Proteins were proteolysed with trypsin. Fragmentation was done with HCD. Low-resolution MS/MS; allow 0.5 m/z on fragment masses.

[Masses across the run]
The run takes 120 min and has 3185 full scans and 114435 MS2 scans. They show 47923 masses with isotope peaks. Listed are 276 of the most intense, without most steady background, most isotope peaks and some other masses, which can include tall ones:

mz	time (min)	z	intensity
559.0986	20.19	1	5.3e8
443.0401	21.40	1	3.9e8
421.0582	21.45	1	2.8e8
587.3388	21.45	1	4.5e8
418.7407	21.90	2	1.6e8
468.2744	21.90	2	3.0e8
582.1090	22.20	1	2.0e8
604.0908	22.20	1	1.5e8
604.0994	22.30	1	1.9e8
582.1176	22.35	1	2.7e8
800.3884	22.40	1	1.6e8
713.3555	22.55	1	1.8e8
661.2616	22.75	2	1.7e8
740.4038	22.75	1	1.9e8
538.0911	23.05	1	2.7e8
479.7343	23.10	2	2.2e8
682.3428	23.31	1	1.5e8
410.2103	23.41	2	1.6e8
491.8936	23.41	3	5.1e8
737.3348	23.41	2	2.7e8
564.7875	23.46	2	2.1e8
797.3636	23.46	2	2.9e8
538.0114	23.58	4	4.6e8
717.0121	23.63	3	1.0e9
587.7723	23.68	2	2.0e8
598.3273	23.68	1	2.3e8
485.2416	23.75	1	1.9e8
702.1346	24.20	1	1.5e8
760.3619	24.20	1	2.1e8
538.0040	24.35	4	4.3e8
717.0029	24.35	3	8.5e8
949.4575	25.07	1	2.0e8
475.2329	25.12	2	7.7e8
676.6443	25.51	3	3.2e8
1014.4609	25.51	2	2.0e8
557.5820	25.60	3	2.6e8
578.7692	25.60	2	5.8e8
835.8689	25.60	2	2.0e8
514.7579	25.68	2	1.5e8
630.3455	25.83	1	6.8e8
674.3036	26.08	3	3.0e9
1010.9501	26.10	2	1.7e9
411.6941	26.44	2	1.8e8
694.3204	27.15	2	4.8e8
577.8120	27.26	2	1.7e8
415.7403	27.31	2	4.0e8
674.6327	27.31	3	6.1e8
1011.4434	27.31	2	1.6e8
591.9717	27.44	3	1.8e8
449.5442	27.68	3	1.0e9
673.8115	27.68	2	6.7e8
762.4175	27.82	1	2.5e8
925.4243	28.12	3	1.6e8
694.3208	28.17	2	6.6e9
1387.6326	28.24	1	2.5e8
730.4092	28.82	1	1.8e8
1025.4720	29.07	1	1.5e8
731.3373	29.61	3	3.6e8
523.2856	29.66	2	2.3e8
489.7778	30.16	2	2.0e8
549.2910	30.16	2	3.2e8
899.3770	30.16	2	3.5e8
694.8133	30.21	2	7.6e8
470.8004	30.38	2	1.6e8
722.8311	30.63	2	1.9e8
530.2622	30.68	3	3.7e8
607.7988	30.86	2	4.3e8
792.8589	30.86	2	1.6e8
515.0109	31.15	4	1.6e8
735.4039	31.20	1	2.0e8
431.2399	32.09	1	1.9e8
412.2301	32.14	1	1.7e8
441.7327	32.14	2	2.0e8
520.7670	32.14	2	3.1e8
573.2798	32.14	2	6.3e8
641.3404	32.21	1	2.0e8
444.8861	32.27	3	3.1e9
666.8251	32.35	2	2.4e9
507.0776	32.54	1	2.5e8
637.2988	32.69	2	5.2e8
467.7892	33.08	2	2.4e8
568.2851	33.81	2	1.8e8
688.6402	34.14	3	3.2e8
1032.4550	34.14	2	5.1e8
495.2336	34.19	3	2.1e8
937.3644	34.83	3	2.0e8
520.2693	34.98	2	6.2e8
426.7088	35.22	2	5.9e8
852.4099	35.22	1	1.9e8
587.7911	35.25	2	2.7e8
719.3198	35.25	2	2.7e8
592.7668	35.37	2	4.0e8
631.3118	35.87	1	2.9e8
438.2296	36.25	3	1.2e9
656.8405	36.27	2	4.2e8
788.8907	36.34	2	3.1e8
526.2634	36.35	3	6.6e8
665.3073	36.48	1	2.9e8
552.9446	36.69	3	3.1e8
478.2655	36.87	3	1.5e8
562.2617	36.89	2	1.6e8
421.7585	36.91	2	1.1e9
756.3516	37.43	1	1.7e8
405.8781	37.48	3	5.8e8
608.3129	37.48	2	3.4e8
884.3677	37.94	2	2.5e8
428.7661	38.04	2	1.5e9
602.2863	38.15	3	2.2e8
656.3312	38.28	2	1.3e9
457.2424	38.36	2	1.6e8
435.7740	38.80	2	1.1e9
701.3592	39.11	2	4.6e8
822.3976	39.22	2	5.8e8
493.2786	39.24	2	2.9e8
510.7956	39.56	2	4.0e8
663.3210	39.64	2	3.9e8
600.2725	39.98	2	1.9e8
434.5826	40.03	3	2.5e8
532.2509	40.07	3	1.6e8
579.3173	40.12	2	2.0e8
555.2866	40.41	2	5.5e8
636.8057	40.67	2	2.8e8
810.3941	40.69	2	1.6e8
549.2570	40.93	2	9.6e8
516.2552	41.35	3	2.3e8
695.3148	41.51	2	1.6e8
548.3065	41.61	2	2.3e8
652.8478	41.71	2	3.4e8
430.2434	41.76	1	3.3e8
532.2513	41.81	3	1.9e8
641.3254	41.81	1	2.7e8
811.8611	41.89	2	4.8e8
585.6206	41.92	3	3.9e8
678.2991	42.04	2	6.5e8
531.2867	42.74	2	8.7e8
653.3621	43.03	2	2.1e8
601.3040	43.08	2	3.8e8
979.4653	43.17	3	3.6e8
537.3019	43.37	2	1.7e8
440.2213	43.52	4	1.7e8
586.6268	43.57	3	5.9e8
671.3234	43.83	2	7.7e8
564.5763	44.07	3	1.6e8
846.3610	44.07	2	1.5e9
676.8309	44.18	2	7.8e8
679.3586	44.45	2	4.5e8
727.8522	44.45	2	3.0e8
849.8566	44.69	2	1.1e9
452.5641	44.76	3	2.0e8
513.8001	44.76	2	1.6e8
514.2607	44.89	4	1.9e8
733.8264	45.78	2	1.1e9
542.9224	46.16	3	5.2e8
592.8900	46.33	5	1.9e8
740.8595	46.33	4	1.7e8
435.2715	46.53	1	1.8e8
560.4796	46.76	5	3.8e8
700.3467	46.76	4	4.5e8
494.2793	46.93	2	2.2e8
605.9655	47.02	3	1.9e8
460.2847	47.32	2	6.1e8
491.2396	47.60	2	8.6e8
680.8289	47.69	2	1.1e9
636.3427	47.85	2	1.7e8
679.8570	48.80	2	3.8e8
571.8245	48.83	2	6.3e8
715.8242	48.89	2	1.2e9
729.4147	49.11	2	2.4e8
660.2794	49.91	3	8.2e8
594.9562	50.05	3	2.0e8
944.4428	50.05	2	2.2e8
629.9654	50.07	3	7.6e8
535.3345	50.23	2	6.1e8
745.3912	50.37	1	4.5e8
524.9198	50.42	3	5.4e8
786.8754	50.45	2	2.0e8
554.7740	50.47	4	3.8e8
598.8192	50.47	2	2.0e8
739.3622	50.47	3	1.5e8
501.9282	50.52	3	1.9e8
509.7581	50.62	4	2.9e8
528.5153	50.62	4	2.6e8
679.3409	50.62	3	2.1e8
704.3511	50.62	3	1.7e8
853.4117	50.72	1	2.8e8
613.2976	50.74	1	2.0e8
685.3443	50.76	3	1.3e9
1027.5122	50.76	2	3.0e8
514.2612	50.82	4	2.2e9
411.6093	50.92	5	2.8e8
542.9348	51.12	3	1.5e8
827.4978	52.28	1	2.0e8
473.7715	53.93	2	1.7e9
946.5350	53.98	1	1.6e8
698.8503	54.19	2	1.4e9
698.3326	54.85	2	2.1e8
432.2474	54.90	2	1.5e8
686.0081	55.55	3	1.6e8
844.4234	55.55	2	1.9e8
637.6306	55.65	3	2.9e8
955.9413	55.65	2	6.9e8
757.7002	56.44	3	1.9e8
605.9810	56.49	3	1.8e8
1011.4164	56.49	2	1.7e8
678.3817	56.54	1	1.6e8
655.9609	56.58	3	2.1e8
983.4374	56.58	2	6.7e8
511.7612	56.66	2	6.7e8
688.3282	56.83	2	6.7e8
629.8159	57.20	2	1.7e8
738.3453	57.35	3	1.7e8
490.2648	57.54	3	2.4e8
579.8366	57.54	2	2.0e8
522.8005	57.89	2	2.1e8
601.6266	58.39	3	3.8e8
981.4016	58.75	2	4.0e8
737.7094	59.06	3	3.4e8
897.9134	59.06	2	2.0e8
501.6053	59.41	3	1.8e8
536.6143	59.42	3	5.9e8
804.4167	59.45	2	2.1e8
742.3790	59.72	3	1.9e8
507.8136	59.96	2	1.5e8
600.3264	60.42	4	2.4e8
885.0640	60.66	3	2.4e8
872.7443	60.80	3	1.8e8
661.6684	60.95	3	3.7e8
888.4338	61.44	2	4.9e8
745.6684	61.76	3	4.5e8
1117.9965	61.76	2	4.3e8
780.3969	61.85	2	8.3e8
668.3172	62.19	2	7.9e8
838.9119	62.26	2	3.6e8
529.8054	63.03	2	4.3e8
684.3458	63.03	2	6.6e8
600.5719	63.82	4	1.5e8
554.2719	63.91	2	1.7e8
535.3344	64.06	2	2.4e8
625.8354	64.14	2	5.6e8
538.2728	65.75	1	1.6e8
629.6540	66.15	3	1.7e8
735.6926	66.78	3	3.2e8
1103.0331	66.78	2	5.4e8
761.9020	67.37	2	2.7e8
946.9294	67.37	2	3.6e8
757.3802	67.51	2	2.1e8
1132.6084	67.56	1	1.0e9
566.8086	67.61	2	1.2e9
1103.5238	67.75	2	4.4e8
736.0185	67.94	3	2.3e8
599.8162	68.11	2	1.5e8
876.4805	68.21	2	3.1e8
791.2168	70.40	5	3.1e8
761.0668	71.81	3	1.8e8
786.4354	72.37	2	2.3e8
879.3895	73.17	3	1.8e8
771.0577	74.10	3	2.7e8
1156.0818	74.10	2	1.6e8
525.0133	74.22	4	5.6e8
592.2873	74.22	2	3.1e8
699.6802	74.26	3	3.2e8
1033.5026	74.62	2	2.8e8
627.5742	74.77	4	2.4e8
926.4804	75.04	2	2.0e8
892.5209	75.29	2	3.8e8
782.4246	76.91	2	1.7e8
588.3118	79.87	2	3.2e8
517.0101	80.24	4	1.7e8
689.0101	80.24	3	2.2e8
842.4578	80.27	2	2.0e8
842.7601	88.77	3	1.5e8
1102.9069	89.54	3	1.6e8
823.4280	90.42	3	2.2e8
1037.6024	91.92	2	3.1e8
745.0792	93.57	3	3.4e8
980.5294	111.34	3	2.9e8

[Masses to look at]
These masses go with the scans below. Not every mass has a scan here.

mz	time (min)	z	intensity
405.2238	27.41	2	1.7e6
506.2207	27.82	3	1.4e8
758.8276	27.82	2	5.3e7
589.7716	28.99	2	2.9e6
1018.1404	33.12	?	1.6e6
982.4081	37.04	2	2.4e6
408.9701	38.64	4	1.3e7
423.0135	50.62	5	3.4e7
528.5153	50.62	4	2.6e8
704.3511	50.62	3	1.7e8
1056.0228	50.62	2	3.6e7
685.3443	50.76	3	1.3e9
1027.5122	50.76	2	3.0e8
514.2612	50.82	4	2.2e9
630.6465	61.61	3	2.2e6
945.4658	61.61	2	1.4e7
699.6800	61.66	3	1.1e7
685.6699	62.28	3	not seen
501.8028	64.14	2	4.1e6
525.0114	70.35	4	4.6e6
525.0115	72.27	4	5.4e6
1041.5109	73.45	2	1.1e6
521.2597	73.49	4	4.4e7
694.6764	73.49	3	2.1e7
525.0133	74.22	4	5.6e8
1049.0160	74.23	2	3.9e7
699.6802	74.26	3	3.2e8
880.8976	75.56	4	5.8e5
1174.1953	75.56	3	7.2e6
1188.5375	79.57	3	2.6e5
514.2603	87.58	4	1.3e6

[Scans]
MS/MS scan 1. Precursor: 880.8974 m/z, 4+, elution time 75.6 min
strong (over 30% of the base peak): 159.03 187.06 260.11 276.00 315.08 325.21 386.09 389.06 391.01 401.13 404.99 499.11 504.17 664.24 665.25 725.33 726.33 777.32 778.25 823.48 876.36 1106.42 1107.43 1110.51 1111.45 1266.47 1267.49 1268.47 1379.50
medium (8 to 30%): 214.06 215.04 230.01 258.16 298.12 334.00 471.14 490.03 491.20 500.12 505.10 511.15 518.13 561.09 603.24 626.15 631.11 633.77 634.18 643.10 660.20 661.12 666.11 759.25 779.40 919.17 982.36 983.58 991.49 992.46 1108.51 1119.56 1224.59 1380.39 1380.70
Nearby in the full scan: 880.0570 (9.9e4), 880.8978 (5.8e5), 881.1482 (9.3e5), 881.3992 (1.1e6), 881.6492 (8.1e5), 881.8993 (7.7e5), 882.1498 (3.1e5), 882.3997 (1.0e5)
Peptide candidates:
- DVWKPVPC(+57.02)QIC(+57.02)VC(+57.02)DNGNVLC(+57.02)DDVIC(+57.02)DELK (99%)
Fragment ions: 159.03 Imm-W, 187.06 a2, 215.04 b2, 260.11 y2, 389.06 y3, 401.13 b3, 504.17 y4, 505.10 y4+i, 511.15 b4-H2O, 626.15 b5, 633.77 y10(2+), 664.24 y5, 665.25 y5+i, 725.33 b6, 726.33 b6+i, 759.25 y6-H2O, 777.32 y6, 778.25 y6+i, 876.36 y7, 982.36 b8, 991.49 y8, 1106.42 y9, 1107.43 y9+i, 1110.51 b9, 1266.47 y10, 1267.49 y10+i, 1379.50 y11, 1380.39 y11+i

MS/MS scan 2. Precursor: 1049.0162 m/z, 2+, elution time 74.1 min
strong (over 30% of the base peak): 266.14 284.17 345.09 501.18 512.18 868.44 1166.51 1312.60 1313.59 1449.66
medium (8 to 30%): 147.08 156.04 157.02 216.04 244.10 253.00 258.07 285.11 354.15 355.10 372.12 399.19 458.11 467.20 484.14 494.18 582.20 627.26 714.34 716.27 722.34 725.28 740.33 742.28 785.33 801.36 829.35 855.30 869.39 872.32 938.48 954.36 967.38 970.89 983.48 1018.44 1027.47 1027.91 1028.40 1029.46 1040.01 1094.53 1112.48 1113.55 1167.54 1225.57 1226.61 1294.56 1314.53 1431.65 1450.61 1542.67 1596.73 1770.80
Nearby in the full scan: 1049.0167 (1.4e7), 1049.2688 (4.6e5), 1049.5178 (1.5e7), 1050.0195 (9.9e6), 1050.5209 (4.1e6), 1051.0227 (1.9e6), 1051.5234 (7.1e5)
Peptide candidates:
- (+43.01)-LSQEFHSLEDKLDLDHK (90%)
Fragment ions: 147.08 y1, 157.02 b1, 216.04 a2, 244.10 b2, 266.14 y2-H2O, 284.17 y2, 354.15 b3-H2O, 355.10 b3-NH3, 372.12 b3, 399.19 y3, 484.14 b4-NH3, 494.18 y4-H2O, 501.18 b4, 512.18 y4, 627.26 y5, 722.34 y6-H2O, 725.28 y12(2+), 740.33 y6, 785.33 b6, 855.30 b7-NH3, 868.44 y7, 869.39 y7+i, 872.32 b7, 967.38 b8-H2O, 970.89 y16(2+), 983.48 y8, 1040.01 prec-H2O(2+), 1094.53 y9-H2O, 1112.48 y9, 1113.55 y9+i, 1225.57 y10, 1226.61 y10+i, 1312.60 y11, 1313.59 y11+i, 1431.65 y12-H2O, 1449.66 y12, 1450.61 y12+i, 1596.73 y13

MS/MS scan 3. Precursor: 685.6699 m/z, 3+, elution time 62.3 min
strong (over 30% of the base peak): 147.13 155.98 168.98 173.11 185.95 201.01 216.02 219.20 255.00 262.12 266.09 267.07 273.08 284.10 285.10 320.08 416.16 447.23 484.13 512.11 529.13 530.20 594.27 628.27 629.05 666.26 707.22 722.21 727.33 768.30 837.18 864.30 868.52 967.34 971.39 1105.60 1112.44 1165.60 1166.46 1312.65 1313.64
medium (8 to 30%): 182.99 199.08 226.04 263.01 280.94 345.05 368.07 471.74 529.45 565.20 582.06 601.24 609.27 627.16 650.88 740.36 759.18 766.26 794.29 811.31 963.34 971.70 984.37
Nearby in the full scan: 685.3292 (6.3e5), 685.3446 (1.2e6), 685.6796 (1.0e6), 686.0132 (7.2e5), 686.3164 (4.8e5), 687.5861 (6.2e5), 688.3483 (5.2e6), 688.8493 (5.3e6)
Compared with scan 2, the neutral mass is about 42.03 Da lighter. Recurring here: scan 2's y1, y2, y4, y5, y6, y7, y9 and y11.
Peptide candidates:
- LSQ(+0.98)EFHSLEDKLDLDHK (55%)
Fragment ions: 147.13 y1, 173.11 a2, 182.99 b2-H2O, 201.01 b2, 266.09 y2-H2O, 284.10 y2, 484.13 y12(3+), 512.11 y4, 594.27 b10(2+), 609.27 y5-H2O, 627.16 y5, 740.36 y6, 868.52 y7, 971.39 y16(2+), 1112.44 y9, 1312.65 y11, 1313.64 y11+i

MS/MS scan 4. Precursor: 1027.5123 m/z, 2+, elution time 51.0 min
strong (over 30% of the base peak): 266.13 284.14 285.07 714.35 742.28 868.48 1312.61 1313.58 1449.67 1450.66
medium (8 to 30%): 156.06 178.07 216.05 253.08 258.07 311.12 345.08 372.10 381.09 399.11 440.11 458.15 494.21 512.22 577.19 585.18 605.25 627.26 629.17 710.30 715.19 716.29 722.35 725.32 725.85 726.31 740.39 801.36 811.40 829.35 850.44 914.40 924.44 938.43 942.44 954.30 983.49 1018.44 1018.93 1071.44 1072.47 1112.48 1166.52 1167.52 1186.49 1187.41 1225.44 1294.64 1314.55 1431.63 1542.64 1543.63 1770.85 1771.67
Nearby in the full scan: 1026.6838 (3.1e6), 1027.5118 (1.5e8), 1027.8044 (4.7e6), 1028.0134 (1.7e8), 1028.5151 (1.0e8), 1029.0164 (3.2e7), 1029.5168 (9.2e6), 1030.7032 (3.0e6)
Relative to scan 2, this peptide measures about 43.01 Da lighter. Shared peaks include scan 2's y5, y6, y7, y8, y9, y10, y11 and y12. Moved by the same mass: scan 2's b4 to 458.15, b6 to 742.28, b7 to 829.35.
Peptide candidates:
- LSQEFHSLEDKLDLDHK (99%)
Fragment ions: 266.13 y2-H2O, 284.14 y2, 311.12 b3-H2O, 381.09 y3-H2O, 399.11 y3, 440.11 b4-H2O, 458.15 b4, 494.21 y4-H2O, 512.22 y4, 577.19 a5, 605.25 b5, 627.26 y5, 714.35 b12(2+) or a6, 722.35 y6-H2O, 725.32 b6-NH3, 725.85 y12(2+), 740.39 y6, 742.28 b6, 801.36 a7, 811.40 b7-H2O, 829.35 b7, 850.44 y7-H2O, 868.48 y7, 914.40 a8, 924.44 b8-H2O, 942.44 b8, 983.49 y8, 1018.44 prec-H2O(2+), 1071.44 b9, 1072.47 b9+i, 1112.48 y9, 1186.49 b10, 1187.41 b10+i, 1225.44 y10, 1294.64 y11-H2O, 1312.61 y11, 1313.58 y11+i, 1431.63 y12-H2O, 1449.67 y12, 1450.66 y12+i, 1542.64 b13, 1543.63 b13+i, 1770.85 b15, 1771.67 b15+i

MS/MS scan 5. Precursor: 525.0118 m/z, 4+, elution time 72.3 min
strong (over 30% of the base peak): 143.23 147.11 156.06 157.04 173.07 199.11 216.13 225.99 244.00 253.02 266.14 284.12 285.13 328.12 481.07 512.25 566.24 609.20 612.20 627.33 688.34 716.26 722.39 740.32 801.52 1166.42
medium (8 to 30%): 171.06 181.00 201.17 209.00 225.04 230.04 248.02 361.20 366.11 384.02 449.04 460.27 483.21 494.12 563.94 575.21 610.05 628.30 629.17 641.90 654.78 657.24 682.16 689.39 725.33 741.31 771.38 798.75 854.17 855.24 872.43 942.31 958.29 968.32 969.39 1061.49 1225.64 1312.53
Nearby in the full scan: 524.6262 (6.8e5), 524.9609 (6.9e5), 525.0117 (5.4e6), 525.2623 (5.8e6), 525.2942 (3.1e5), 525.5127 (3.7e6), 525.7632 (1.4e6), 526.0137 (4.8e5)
The same neutral mass as scan 2, at another charge, but 2 min earlier. The peaks in common include that scan's y1, y2, y4, y5, y6, y10, y11 and y12(2+).
Peptide candidates:
- (+43.01)-LSQEFHSLEDKLDLDHK (65%)
Fragment ions: 147.11 y1, 216.13 a2, 244.00 b2, 266.14 y2-H2O, 284.12 y2, 483.21 b4-H2O or y8-H2O(2+), 512.25 y4, 627.33 y5, 628.30 y5+i, 657.24 y11(2+), 725.33 y12(2+), 740.32 y6, 741.31 y6+i, 798.75 y13(2+), 872.43 b7, 1225.64 y10, 1312.53 y11

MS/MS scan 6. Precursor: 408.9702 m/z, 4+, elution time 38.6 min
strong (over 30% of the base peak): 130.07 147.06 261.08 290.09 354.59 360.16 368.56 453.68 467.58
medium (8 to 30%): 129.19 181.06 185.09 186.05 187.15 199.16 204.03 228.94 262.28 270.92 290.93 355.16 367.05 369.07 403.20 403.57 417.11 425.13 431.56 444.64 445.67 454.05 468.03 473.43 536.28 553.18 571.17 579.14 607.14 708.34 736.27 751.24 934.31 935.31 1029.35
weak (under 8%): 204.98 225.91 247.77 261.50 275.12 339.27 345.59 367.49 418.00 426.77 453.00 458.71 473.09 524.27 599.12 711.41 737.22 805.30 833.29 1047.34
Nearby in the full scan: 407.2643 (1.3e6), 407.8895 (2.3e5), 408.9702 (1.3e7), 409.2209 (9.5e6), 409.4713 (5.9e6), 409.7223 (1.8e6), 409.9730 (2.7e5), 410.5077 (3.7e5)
Peptide candidates: not identified

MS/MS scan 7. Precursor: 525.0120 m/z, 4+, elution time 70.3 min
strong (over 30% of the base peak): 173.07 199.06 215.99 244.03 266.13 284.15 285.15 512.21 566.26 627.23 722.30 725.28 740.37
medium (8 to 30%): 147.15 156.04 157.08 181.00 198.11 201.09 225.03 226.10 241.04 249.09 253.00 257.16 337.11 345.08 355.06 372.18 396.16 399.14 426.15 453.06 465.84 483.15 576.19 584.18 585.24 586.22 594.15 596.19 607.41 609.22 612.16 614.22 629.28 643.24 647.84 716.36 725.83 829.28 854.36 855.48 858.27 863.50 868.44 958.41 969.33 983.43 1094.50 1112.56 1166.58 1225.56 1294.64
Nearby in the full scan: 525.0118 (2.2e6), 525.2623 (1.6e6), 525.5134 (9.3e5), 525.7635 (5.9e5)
Same neutral mass as scan 2, at another charge, but 4 min earlier. Shared peaks include that scan's y4, y5, y6, y7, y8, y9, y10 and y12(2+).
Peptide candidates:
- (+43.01)-LSQEFHSLEDKLDLDHK (75%)
Fragment ions: 147.15 y1, 157.08 b1, 215.99 a2, 226.10 b2-H2O, 244.03 b2, 266.13 y2-H2O, 284.15 y2, 355.06 b3-NH3, 372.18 b3, 399.14 y3, 483.15 b4-H2O or y8-H2O(2+), 512.21 y4, 576.19 y14(3+), 609.22 y5-H2O, 627.23 y5, 647.84 y16(3+) or y11-H2O(2+), 725.28 y12(2+), 740.37 y6, 854.36 b7-H2O or y14-H2O(2+), 863.50 y14(2+), 868.44 y7, 983.43 y8, 1112.56 y9, 1225.56 y10

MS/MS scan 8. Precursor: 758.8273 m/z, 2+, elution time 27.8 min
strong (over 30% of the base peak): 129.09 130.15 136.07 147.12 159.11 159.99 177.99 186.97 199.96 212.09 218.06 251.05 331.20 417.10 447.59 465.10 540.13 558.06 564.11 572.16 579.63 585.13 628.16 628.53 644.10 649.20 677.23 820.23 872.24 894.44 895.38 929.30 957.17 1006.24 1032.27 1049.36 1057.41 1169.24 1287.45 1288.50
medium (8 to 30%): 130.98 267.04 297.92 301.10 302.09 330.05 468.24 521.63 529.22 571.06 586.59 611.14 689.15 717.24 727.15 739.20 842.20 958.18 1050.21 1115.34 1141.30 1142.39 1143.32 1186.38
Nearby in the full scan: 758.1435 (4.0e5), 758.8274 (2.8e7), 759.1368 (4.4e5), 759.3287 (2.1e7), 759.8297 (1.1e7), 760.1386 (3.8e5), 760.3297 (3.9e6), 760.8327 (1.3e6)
Peptide candidates:
- (+43.01)-SVDDYHEC(+57.02)HLAK (85%)
Fragment ions: 129.09 y1-H2O, 136.07 Imm-Y, 147.12 y1, 212.09 b2-H2O, 218.06 y2, 331.20 y3, 447.59 y7(2+), 468.24 y4, 529.22 y8(2+), 586.59 y9(2+), 611.14 y5-NH3, 628.16 y5, 739.20 y6-H2O, 894.44 y7, 895.38 y7+i, 1049.36 b8, 1050.21 b8+i, 1057.41 y8, 1186.38 b9, 1287.45 y10, 1288.50 y10+i

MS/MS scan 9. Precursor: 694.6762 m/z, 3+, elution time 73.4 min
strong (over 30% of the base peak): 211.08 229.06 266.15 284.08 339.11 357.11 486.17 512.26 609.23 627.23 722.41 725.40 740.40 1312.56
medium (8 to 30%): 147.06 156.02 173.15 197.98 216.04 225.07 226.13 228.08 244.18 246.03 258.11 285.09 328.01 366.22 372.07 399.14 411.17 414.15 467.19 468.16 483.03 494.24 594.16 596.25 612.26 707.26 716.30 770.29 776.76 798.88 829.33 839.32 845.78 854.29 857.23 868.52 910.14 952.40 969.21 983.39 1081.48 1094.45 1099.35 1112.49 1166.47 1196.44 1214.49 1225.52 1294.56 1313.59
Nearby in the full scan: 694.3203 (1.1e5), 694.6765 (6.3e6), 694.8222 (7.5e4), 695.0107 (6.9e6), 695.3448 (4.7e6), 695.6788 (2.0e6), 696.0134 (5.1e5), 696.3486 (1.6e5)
Relative to scan 4, this peptide measures about 28.00 Da heavier. Shared peaks include scan 4's y5, y6, y7, y8, y9, y10, y11 and y12(2+). Shifted by that mass: that scan's b4 to 486.17, b6 to 770.29, b7 to 857.23, b9 to 1099.35, b10 to 1214.49.
Peptide candidates:
- (+27.99)-LSQEFHSLEDKLDLDHK (90%)
Fragment ions: 147.06 y1, 211.08 b2-H2O, 229.06 b2, 266.15 y2-H2O, 284.08 y2, 339.11 b3-H2O, 357.11 b3, 399.14 y3, 468.16 b4-H2O, 486.17 b4, 494.24 y4-H2O, 512.26 y4, 609.23 y5-H2O, 627.23 y5, 716.30 y12-H2O(2+), 725.40 y12(2+), 740.40 y6, 770.29 b6, 798.88 y13(2+), 829.33 a7, 839.32 b7-H2O, 857.23 b7, 868.52 y7, 952.40 b8-H2O, 983.39 y8, 1081.48 b9-H2O, 1094.45 y9-H2O, 1099.35 b9, 1112.49 y9, 1196.44 b10-H2O, 1214.49 b10, 1225.52 y10, 1312.56 y11, 1313.59 y11+i

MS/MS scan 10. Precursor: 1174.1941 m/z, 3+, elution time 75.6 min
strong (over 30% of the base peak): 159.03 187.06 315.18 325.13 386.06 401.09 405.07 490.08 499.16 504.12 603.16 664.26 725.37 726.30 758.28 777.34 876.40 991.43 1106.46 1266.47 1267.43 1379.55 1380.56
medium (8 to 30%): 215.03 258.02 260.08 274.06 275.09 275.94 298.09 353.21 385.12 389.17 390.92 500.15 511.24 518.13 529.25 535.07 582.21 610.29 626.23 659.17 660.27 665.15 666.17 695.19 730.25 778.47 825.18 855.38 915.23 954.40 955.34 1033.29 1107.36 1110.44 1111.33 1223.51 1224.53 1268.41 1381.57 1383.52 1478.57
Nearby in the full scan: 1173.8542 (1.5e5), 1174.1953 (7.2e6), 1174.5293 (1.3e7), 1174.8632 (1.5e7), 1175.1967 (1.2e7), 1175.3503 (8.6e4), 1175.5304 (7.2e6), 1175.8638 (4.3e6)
Same neutral mass as scan 1, in a different charge state and at about the same time. The peaks in common include that scan's y4, y5, y6, y7, y8, y9, y10 and y11.
Peptide candidates:
- DVWKPVPC(+57.02)QIC(+57.02)VC(+57.02)DNGNVLC(+57.02)DDVIC(+57.02)DELK (99%)
Fragment ions: 159.03 Imm-W, 187.06 a2, 215.03 b2, 260.08 y2, 389.17 y3, 401.09 b3, 504.12 y4, 511.24 b4-H2O, 529.25 b4, 626.23 b5, 664.26 y5, 665.15 y5+i, 725.37 b6, 726.30 b6+i, 777.34 y6, 778.47 y6+i, 825.18 y14(2+), 876.40 y7, 954.40 a8, 991.43 y8, 1106.46 y9, 1107.36 y9+i, 1110.44 b9, 1223.51 b10, 1224.53 b10+i, 1266.47 y10, 1267.43 y10+i, 1379.55 y11, 1380.56 y11+i, 1383.52 b11, 1478.57 y12

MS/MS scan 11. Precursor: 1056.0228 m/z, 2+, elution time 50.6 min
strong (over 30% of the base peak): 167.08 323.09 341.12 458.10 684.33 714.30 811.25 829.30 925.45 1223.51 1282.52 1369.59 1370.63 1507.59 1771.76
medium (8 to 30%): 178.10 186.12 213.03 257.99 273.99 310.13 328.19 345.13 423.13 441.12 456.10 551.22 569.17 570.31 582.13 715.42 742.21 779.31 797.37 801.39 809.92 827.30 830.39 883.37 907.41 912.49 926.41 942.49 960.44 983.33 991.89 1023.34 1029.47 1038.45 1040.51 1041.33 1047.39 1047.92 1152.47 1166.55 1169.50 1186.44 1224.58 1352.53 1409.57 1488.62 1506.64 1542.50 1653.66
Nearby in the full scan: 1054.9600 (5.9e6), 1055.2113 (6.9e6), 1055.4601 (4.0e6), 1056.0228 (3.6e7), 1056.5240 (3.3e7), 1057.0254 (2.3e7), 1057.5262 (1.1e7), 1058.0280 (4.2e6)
Relative to scan 4, the neutral mass is about 57.02 Da heavier. The peaks in common include scan 4's b4, b6, b7, b8, b10 and b13. Shifted by that mass: scan 4's y2 to 341.12, y3 to 456.10, y4 to 569.17, y5 to 684.33, y6 to 797.37.
Peptide candidates:
- LSQEFHSLEDKLDLDH(+57.02)K (90%)
Fragment ions: 323.09 y2-H2O, 341.12 y2, 441.12 b4-NH3, 456.10 y3, 458.10 b4, 551.22 y4-H2O, 569.17 y4, 684.33 y5, 714.30 a6 or b12(2+), 742.21 b6, 779.31 y6-H2O, 797.37 y6, 811.25 b7-H2O, 827.30 y13(2+), 829.30 b7, 830.39 b7+i, 907.41 y7-H2O, 925.45 y7, 926.41 y7+i, 942.49 b8, 1023.34 y8-NH3, 1040.51 y8, 1047.92 prec-NH3(2+), 1152.47 y9-NH3, 1169.50 y9, 1186.44 b10, 1282.52 y10, 1352.53 y11-NH3, 1369.59 y11, 1370.63 y11+i, 1409.57 b12-H2O, 1488.62 y12-H2O, 1506.64 y12, 1542.50 b13, 1653.66 y13

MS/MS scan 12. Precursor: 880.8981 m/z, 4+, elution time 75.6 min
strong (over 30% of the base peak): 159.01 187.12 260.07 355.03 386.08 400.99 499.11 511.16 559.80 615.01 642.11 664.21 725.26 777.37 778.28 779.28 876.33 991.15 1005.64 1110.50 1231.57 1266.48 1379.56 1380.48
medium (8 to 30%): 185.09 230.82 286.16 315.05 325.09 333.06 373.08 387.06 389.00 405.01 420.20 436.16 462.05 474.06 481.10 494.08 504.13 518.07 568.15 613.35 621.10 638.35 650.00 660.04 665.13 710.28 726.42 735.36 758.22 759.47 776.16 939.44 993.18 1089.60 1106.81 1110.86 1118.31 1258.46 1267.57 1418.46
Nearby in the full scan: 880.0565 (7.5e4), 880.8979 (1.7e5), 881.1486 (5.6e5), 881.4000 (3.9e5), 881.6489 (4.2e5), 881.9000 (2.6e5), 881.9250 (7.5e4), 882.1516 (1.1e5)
Same precursor as scan 1 and at about the same time. Recurring here: scan 1's y3, y4, y5, y6, y7, y8, y10 and y11.
Peptide candidates:
- DVWKPVPC(+57.02)QIC(+57.02)VC(+57.02)DNGNVLC(+57.02)DDVIC(+57.02)DELK (99%)
Fragment ions: 159.01 Imm-W, 187.12 a2, 260.07 y2, 373.08 a3, 389.00 y3, 400.99 b3, 504.13 y4, 511.16 b4-H2O, 664.21 y5, 665.13 y5+i, 725.26 b6, 726.42 b6+i, 777.37 y6, 876.33 y7, 991.15 y8, 1110.50 b9, 1266.48 y10, 1267.57 y10+i, 1379.56 y11, 1380.48 y11+i

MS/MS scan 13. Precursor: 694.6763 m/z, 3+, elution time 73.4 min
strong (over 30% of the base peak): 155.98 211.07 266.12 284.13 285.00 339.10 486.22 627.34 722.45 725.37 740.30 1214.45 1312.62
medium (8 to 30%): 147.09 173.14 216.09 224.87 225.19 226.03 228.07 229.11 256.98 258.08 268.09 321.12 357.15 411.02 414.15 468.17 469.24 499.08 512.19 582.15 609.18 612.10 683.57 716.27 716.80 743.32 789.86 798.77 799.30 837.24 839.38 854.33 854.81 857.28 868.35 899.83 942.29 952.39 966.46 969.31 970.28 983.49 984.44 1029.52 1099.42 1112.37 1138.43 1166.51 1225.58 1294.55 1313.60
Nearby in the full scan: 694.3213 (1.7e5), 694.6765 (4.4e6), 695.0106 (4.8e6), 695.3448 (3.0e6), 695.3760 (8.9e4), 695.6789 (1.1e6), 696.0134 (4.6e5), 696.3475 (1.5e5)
The same precursor as scan 9 and at about the same time. The peaks in common include scan 9's y5, y6, y7, y8, y10, y11, y12(2+) and y13(2+).
Peptide candidates:
- (+27.99)-LSQEFHSLEDKLDLDHK (90%)
Fragment ions: 147.09 y1, 211.07 b2-H2O, 266.12 y2-H2O, 284.13 y2, 339.10 b3-H2O, 357.15 b3, 468.17 b4-H2O, 486.22 b4, 512.19 y4, 627.34 y5, 725.37 y12(2+), 740.30 y6, 789.86 y13-H2O(2+), 798.77 y13(2+), 839.38 b7-H2O, 857.28 b7, 868.35 y7, 899.83 b15(2+), 952.39 b8-H2O, 966.46 y8-NH3, 983.49 y8, 984.44 y8+i, 1099.42 b9, 1214.45 b10, 1225.58 y10, 1312.62 y11, 1313.60 y11+i

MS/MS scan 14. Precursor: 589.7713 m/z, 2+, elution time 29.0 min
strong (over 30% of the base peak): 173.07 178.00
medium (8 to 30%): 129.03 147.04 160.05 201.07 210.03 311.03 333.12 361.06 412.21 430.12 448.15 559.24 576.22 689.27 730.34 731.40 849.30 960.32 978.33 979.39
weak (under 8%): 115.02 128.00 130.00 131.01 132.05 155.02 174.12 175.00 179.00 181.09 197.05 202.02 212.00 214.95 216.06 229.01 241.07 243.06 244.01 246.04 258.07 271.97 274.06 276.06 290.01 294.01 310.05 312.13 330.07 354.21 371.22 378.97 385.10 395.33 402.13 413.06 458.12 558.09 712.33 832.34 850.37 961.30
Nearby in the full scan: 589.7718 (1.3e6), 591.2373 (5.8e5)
Peptide candidates:
- SLEC(+57.02)LQDGEK (99%)
Fragment ions: 129.03 y1-H2O, 147.04 y1, 173.07 a2, 201.07 b2, 258.07 y2-H2O, 276.06 y2, 330.07 b3, 333.12 y3, 430.12 y4-H2O, 448.15 y4, 559.24 y5-NH3, 576.22 y5, 689.27 y6, 832.34 y7-NH3, 849.30 y7, 850.37 y7+i, 960.32 y8-H2O, 978.33 y8, 979.39 y8+i

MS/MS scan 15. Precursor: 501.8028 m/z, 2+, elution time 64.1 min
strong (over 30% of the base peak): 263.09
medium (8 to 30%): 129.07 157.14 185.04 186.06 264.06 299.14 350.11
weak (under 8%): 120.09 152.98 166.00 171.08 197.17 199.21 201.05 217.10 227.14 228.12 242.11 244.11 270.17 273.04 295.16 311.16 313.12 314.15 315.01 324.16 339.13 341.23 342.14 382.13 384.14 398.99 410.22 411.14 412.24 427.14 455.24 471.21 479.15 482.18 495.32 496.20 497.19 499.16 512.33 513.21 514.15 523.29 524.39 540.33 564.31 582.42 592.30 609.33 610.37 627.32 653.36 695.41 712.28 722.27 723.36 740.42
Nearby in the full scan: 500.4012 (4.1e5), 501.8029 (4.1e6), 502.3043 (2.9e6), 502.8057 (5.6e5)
Peptide candidates:
- IKANLLSPF (98%)
Fragment ions: 120.09 Imm-F, 166.00 y1, 242.11 b2, 263.09 y2, 295.16 b3-H2O, 313.12 b3, 350.11 y3, 410.22 b4-NH3, 427.14 b4, 523.29 b5-NH3, 540.33 b5, 653.36 b6, 740.42 b7

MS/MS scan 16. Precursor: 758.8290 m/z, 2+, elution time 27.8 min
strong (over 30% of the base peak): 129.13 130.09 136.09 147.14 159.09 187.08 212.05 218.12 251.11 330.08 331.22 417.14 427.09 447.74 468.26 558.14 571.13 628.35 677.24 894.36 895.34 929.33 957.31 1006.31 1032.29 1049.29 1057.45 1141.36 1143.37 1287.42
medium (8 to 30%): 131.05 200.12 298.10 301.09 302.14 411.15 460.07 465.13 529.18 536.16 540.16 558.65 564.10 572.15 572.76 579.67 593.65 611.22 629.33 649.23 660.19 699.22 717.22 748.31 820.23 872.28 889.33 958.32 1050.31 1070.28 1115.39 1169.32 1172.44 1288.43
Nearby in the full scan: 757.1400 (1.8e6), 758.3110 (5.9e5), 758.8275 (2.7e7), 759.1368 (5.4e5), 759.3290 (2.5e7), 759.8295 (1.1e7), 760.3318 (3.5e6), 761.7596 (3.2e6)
Same precursor as scan 8 and at about the same time. Recurring here: that scan's y3, y4, y5, y7, y7(2+), y8, y8(2+) and y10.
Peptide candidates:
- (+43.01)-SVDDYHEC(+57.02)HLAK (85%)
Fragment ions: 129.13 y1-H2O, 131.05 b1, 136.09 Imm-Y, 147.14 y1, 200.12 y2-H2O, 212.05 b2-H2O, 218.12 y2, 331.22 y3, 447.74 y7(2+), 460.07 b4, 468.26 y4, 529.18 y8(2+), 593.65 b9(2+), 611.22 y5-NH3, 628.35 y5, 629.33 y5+i, 889.33 b7, 894.36 y7, 895.34 y7+i, 1049.29 b8, 1050.31 b8+i, 1057.45 y8, 1172.44 y9, 1287.42 y10, 1288.43 y10+i

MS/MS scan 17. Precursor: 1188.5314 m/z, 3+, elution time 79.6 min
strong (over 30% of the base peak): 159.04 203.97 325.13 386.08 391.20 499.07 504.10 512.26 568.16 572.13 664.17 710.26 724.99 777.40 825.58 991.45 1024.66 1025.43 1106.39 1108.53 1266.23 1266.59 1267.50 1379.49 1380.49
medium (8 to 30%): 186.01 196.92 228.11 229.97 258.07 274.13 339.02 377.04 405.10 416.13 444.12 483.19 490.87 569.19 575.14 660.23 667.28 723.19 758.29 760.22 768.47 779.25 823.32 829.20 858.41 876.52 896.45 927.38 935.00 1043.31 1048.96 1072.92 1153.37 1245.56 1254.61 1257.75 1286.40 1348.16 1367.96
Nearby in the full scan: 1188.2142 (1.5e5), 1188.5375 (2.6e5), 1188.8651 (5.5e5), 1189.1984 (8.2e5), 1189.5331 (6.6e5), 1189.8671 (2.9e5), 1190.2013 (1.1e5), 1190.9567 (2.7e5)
Compared with scan 12, this peptide measures about 43.01 Da heavier. Recurring here: scan 12's y4, y5, y6, y7, y8, y10 and y11. Moved by the same mass: that scan's b3 to 444.12, b6 to 768.47, b9 to 1153.37.
Peptide candidates:
- (+43.01)-DVWKPVPC(+57.02)QIC(+57.02)VC(+57.02)DNGNVLC(+57.02)DDVIC(+57.02)DELK (85%)
Fragment ions: 159.04 Imm-W, 229.97 a2, 258.07 b2, 416.13 a3, 444.12 b3, 504.10 y4, 572.13 b4, 664.17 y5, 760.22 y6-NH3, 768.47 b6, 777.40 y6, 825.58 y14(2+), 858.41 y7-H2O, 876.52 y7, 991.45 y8, 1025.43 b8, 1043.31 b17(2+), 1106.39 y9, 1153.37 b9, 1266.23 y10, 1379.49 y11

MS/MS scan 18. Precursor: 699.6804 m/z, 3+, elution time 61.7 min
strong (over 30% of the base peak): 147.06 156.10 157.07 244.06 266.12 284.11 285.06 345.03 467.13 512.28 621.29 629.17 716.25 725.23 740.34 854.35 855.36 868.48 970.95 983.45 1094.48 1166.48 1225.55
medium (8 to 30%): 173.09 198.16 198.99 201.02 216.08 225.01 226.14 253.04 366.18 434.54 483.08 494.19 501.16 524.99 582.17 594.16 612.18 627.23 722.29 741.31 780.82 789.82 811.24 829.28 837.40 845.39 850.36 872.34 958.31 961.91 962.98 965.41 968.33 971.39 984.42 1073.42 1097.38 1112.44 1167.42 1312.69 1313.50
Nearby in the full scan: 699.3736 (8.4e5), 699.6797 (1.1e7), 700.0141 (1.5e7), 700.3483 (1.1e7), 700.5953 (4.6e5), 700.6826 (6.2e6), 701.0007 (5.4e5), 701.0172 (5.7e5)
Same neutral mass as scan 2, at another charge, but 12 min earlier. Shared peaks include scan 2's y6, y7, y8, y9, y10, y11, y12(2+) and y16(2+).
Peptide candidates:
- (+43.01)-LSQEFHSLEDKLDLDHK (85%)
Fragment ions: 147.06 y1, 157.07 b1, 216.08 a2, 244.06 b2, 266.12 y2-H2O, 284.11 y2, 483.08 b4-H2O or y8-H2O(2+), 494.19 y4-H2O, 501.16 b4, 512.28 y4, 627.23 y5, 722.29 y6-H2O, 725.23 y12(2+), 740.34 y6, 741.31 y6+i, 789.82 y13-H2O(2+), 850.36 b14(2+) or y7-H2O, 854.35 b7-H2O or y14-H2O(2+), 868.48 y7, 872.34 b7, 961.91 y16-H2O(2+), 965.41 y8-H2O, 970.95 y16(2+), 983.45 y8, 984.42 y8+i, 1112.44 y9, 1225.55 y10, 1312.69 y11, 1313.50 y11+i

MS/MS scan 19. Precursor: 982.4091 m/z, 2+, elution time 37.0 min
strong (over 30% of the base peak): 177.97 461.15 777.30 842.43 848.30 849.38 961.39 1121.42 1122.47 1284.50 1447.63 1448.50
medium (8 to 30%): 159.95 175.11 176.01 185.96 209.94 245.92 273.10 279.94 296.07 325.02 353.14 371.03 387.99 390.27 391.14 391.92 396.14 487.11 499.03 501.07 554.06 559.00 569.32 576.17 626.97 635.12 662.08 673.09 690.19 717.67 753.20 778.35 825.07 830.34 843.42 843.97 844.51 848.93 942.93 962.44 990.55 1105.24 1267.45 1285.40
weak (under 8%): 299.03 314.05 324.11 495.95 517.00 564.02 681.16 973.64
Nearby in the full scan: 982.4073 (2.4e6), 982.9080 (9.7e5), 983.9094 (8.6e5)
Peptide candidates:
- EDSGQYYC(+57.02)IASNDAGSAR (99%)
Fragment ions: 175.11 y1, 314.05 b3-H2O, 371.03 b4-H2O, 390.27 y4, 461.15 y5, 499.03 b5-H2O, 517.00 b5, 576.17 y6, 662.08 b6-H2O, 690.19 y7, 777.30 y8, 778.35 y8+i, 830.34 y9-H2O, 848.30 y9, 961.39 y10, 962.44 y10+i, 1121.42 y11, 1122.47 y11+i, 1267.45 y12-NH3, 1284.50 y12, 1285.40 y12+i, 1447.63 y13, 1448.50 y13+i

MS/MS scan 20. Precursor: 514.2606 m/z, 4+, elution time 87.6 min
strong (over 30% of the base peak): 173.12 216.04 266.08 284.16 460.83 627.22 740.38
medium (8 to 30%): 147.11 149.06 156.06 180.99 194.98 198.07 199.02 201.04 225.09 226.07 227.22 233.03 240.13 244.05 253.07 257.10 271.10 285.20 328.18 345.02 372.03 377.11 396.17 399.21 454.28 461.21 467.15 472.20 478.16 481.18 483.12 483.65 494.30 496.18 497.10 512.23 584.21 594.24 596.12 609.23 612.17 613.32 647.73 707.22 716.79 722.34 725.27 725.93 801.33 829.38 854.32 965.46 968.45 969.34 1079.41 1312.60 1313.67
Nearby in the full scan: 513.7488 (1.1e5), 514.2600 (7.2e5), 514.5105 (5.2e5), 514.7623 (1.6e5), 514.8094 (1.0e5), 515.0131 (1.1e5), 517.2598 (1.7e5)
Same neutral mass as scan 4, in a different charge state, but 37 min later. Shared peaks include scan 4's b7, y2, y3, y4, y5, y6 and y11.
Peptide candidates:
- LSQEFHSLEDKLDLDHK (99%)
Fragment ions: 147.11 y1, 173.12 a2, 201.04 b2, 266.08 y2-H2O, 284.16 y2, 399.21 y3, 472.20 b8(2+), 494.30 y4-H2O, 512.23 y4, 594.24 b10(2+), 627.22 y5, 722.34 y6-H2O, 725.27 b6-NH3 or y12(2+), 740.38 y6, 829.38 b7, 965.46 y8-H2O, 1312.60 y11, 1313.67 y11+i

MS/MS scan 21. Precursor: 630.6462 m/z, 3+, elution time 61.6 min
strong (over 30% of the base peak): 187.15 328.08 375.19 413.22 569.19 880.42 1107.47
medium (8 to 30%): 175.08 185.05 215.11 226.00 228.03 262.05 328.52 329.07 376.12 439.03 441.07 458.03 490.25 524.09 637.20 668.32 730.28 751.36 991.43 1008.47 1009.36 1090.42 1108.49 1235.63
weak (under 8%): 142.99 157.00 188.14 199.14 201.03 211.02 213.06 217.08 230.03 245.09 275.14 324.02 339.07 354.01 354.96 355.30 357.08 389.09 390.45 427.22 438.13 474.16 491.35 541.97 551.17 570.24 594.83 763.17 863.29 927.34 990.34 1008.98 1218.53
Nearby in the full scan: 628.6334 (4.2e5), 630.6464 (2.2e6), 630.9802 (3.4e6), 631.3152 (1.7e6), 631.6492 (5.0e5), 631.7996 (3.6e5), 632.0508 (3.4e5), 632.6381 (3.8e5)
Peptide candidates:
- TLPDDIQVQENFDLSR (99%)
Fragment ions: 175.08 y1, 187.15 a2, 215.11 b2, 245.09 y2-NH3, 262.05 y2, 328.08 b6(2+), 375.19 y3, 376.12 y3+i, 427.22 b4, 490.25 y4, 637.20 y5, 751.36 y6, 863.29 y7-NH3, 880.42 y7, 991.43 y8-NH3, 1008.47 y8, 1107.47 y9, 1108.49 y9+i, 1218.53 y10-NH3, 1235.63 y10

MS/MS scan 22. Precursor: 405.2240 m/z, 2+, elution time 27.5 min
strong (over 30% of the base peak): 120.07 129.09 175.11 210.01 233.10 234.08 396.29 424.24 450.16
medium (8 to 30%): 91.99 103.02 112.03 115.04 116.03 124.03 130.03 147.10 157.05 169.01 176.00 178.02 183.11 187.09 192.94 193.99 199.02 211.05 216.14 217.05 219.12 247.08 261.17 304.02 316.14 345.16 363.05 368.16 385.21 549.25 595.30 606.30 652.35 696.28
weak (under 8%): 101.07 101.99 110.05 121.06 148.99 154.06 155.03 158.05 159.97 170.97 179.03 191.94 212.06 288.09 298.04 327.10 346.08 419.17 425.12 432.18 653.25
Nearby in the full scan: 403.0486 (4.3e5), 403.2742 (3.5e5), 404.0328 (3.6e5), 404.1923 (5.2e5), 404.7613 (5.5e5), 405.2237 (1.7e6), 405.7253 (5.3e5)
Peptide candidates:
- IFVSESK (50%)
- LFVSESK (50%)
The sequence fits with Ile and with Leu.
Fragment ions (top candidate): 120.07 Imm-F, 129.09 y1-H2O, 147.10 y1, 216.14 y2-H2O, 233.10 a2, 234.08 y2, 261.17 b2, 345.16 y3-H2O, 363.05 y3, 396.29 prec-H2O(2+), 419.17 a4, 432.18 y4-H2O, 450.16 y4, 549.25 y5, 696.28 y6

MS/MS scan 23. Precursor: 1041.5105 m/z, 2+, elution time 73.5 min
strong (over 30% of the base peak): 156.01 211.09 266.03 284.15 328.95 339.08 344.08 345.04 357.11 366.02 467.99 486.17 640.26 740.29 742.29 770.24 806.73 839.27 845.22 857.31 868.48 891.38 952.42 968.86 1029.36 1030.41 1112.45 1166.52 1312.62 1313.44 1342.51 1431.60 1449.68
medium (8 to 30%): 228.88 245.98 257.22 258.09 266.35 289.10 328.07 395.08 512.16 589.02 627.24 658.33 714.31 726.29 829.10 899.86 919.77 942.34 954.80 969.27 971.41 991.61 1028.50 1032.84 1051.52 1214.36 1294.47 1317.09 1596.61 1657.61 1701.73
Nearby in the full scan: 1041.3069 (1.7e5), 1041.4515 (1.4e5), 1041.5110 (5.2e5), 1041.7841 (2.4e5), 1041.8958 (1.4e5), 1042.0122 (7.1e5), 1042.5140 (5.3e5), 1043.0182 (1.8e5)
The same neutral mass as scan 9, at another charge and at about the same time. Shared peaks include scan 9's b10, y2, y4, y5, y6, y7, y9 and y11.
Peptide candidates:
- (+27.99)-LSQEFHSLEDKLDLDHK (90%)
Fragment ions: 211.09 b2-H2O, 228.88 b2, 266.03 y2-H2O, 284.15 y2, 339.08 b3-H2O, 357.11 b3, 486.17 b4, 512.16 y4, 627.24 y5, 740.29 y6, 742.29 a6, 770.24 b6, 839.27 b7-H2O, 857.31 b7, 868.48 y7, 899.86 b15(2+), 952.42 b8-H2O, 971.41 y16(2+), 1112.45 y9, 1214.36 b10, 1312.62 y11, 1313.44 y11+i, 1342.51 b11, 1449.68 y12, 1596.61 y13

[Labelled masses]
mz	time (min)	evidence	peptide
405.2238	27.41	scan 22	IFVSESK (I or L uncertain)
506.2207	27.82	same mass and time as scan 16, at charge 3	(+43.01)-SVDDYHEC(+57.02)HLAK
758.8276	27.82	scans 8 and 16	(+43.01)-SVDDYHEC(+57.02)HLAK
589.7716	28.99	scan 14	SLEC(+57.02)LQDGEK
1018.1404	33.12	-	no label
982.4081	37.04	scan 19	EDSGQYYC(+57.02)IASNDAGSAR
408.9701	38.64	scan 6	no label
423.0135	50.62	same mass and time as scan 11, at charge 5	LSQEFHSLEDKLDLDH(+57.02)K
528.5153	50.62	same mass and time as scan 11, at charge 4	LSQEFHSLEDKLDLDH(+57.02)K
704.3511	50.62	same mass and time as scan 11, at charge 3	LSQEFHSLEDKLDLDH(+57.02)K
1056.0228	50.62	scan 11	LSQEFHSLEDKLDLDH(+57.02)K
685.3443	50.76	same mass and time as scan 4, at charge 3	LSQEFHSLEDKLDLDHK
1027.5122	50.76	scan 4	LSQEFHSLEDKLDLDHK
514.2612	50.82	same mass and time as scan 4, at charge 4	LSQEFHSLEDKLDLDHK
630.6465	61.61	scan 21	TLPDDIQVQENFDLSR
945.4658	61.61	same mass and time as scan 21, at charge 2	TLPDDIQVQENFDLSR
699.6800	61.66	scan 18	(+43.01)-LSQEFHSLEDKLDLDHK
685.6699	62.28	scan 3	LSQ(+0.98)EFHSLEDKLDLDHK (uncertain)
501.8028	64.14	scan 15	IKANLLSPF
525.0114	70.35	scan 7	(+43.01)-LSQEFHSLEDKLDLDHK (uncertain)
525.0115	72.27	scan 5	(+43.01)-LSQEFHSLEDKLDLDHK (uncertain)
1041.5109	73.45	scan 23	(+27.99)-LSQEFHSLEDKLDLDHK
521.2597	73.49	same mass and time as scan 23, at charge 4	(+27.99)-LSQEFHSLEDKLDLDHK
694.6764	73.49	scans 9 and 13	(+27.99)-LSQEFHSLEDKLDLDHK
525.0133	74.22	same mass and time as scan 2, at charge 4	(+43.01)-LSQEFHSLEDKLDLDHK
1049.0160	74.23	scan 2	(+43.01)-LSQEFHSLEDKLDLDHK
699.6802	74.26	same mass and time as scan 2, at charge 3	(+43.01)-LSQEFHSLEDKLDLDHK
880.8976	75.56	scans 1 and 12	DVWKPVPC(+57.02)QIC(+57.02)VC(+57.02)DNGNVLC(+57.02)DDVIC(+57.02)DELK
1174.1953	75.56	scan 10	DVWKPVPC(+57.02)QIC(+57.02)VC(+57.02)DNGNVLC(+57.02)DDVIC(+57.02)DELK
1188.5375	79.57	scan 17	(+43.01)-DVWKPVPC(+57.02)QIC(+57.02)VC(+57.02)DNGNVLC(+57.02)DDVIC(+57.02)DELK
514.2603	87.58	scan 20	LSQEFHSLEDKLDLDHK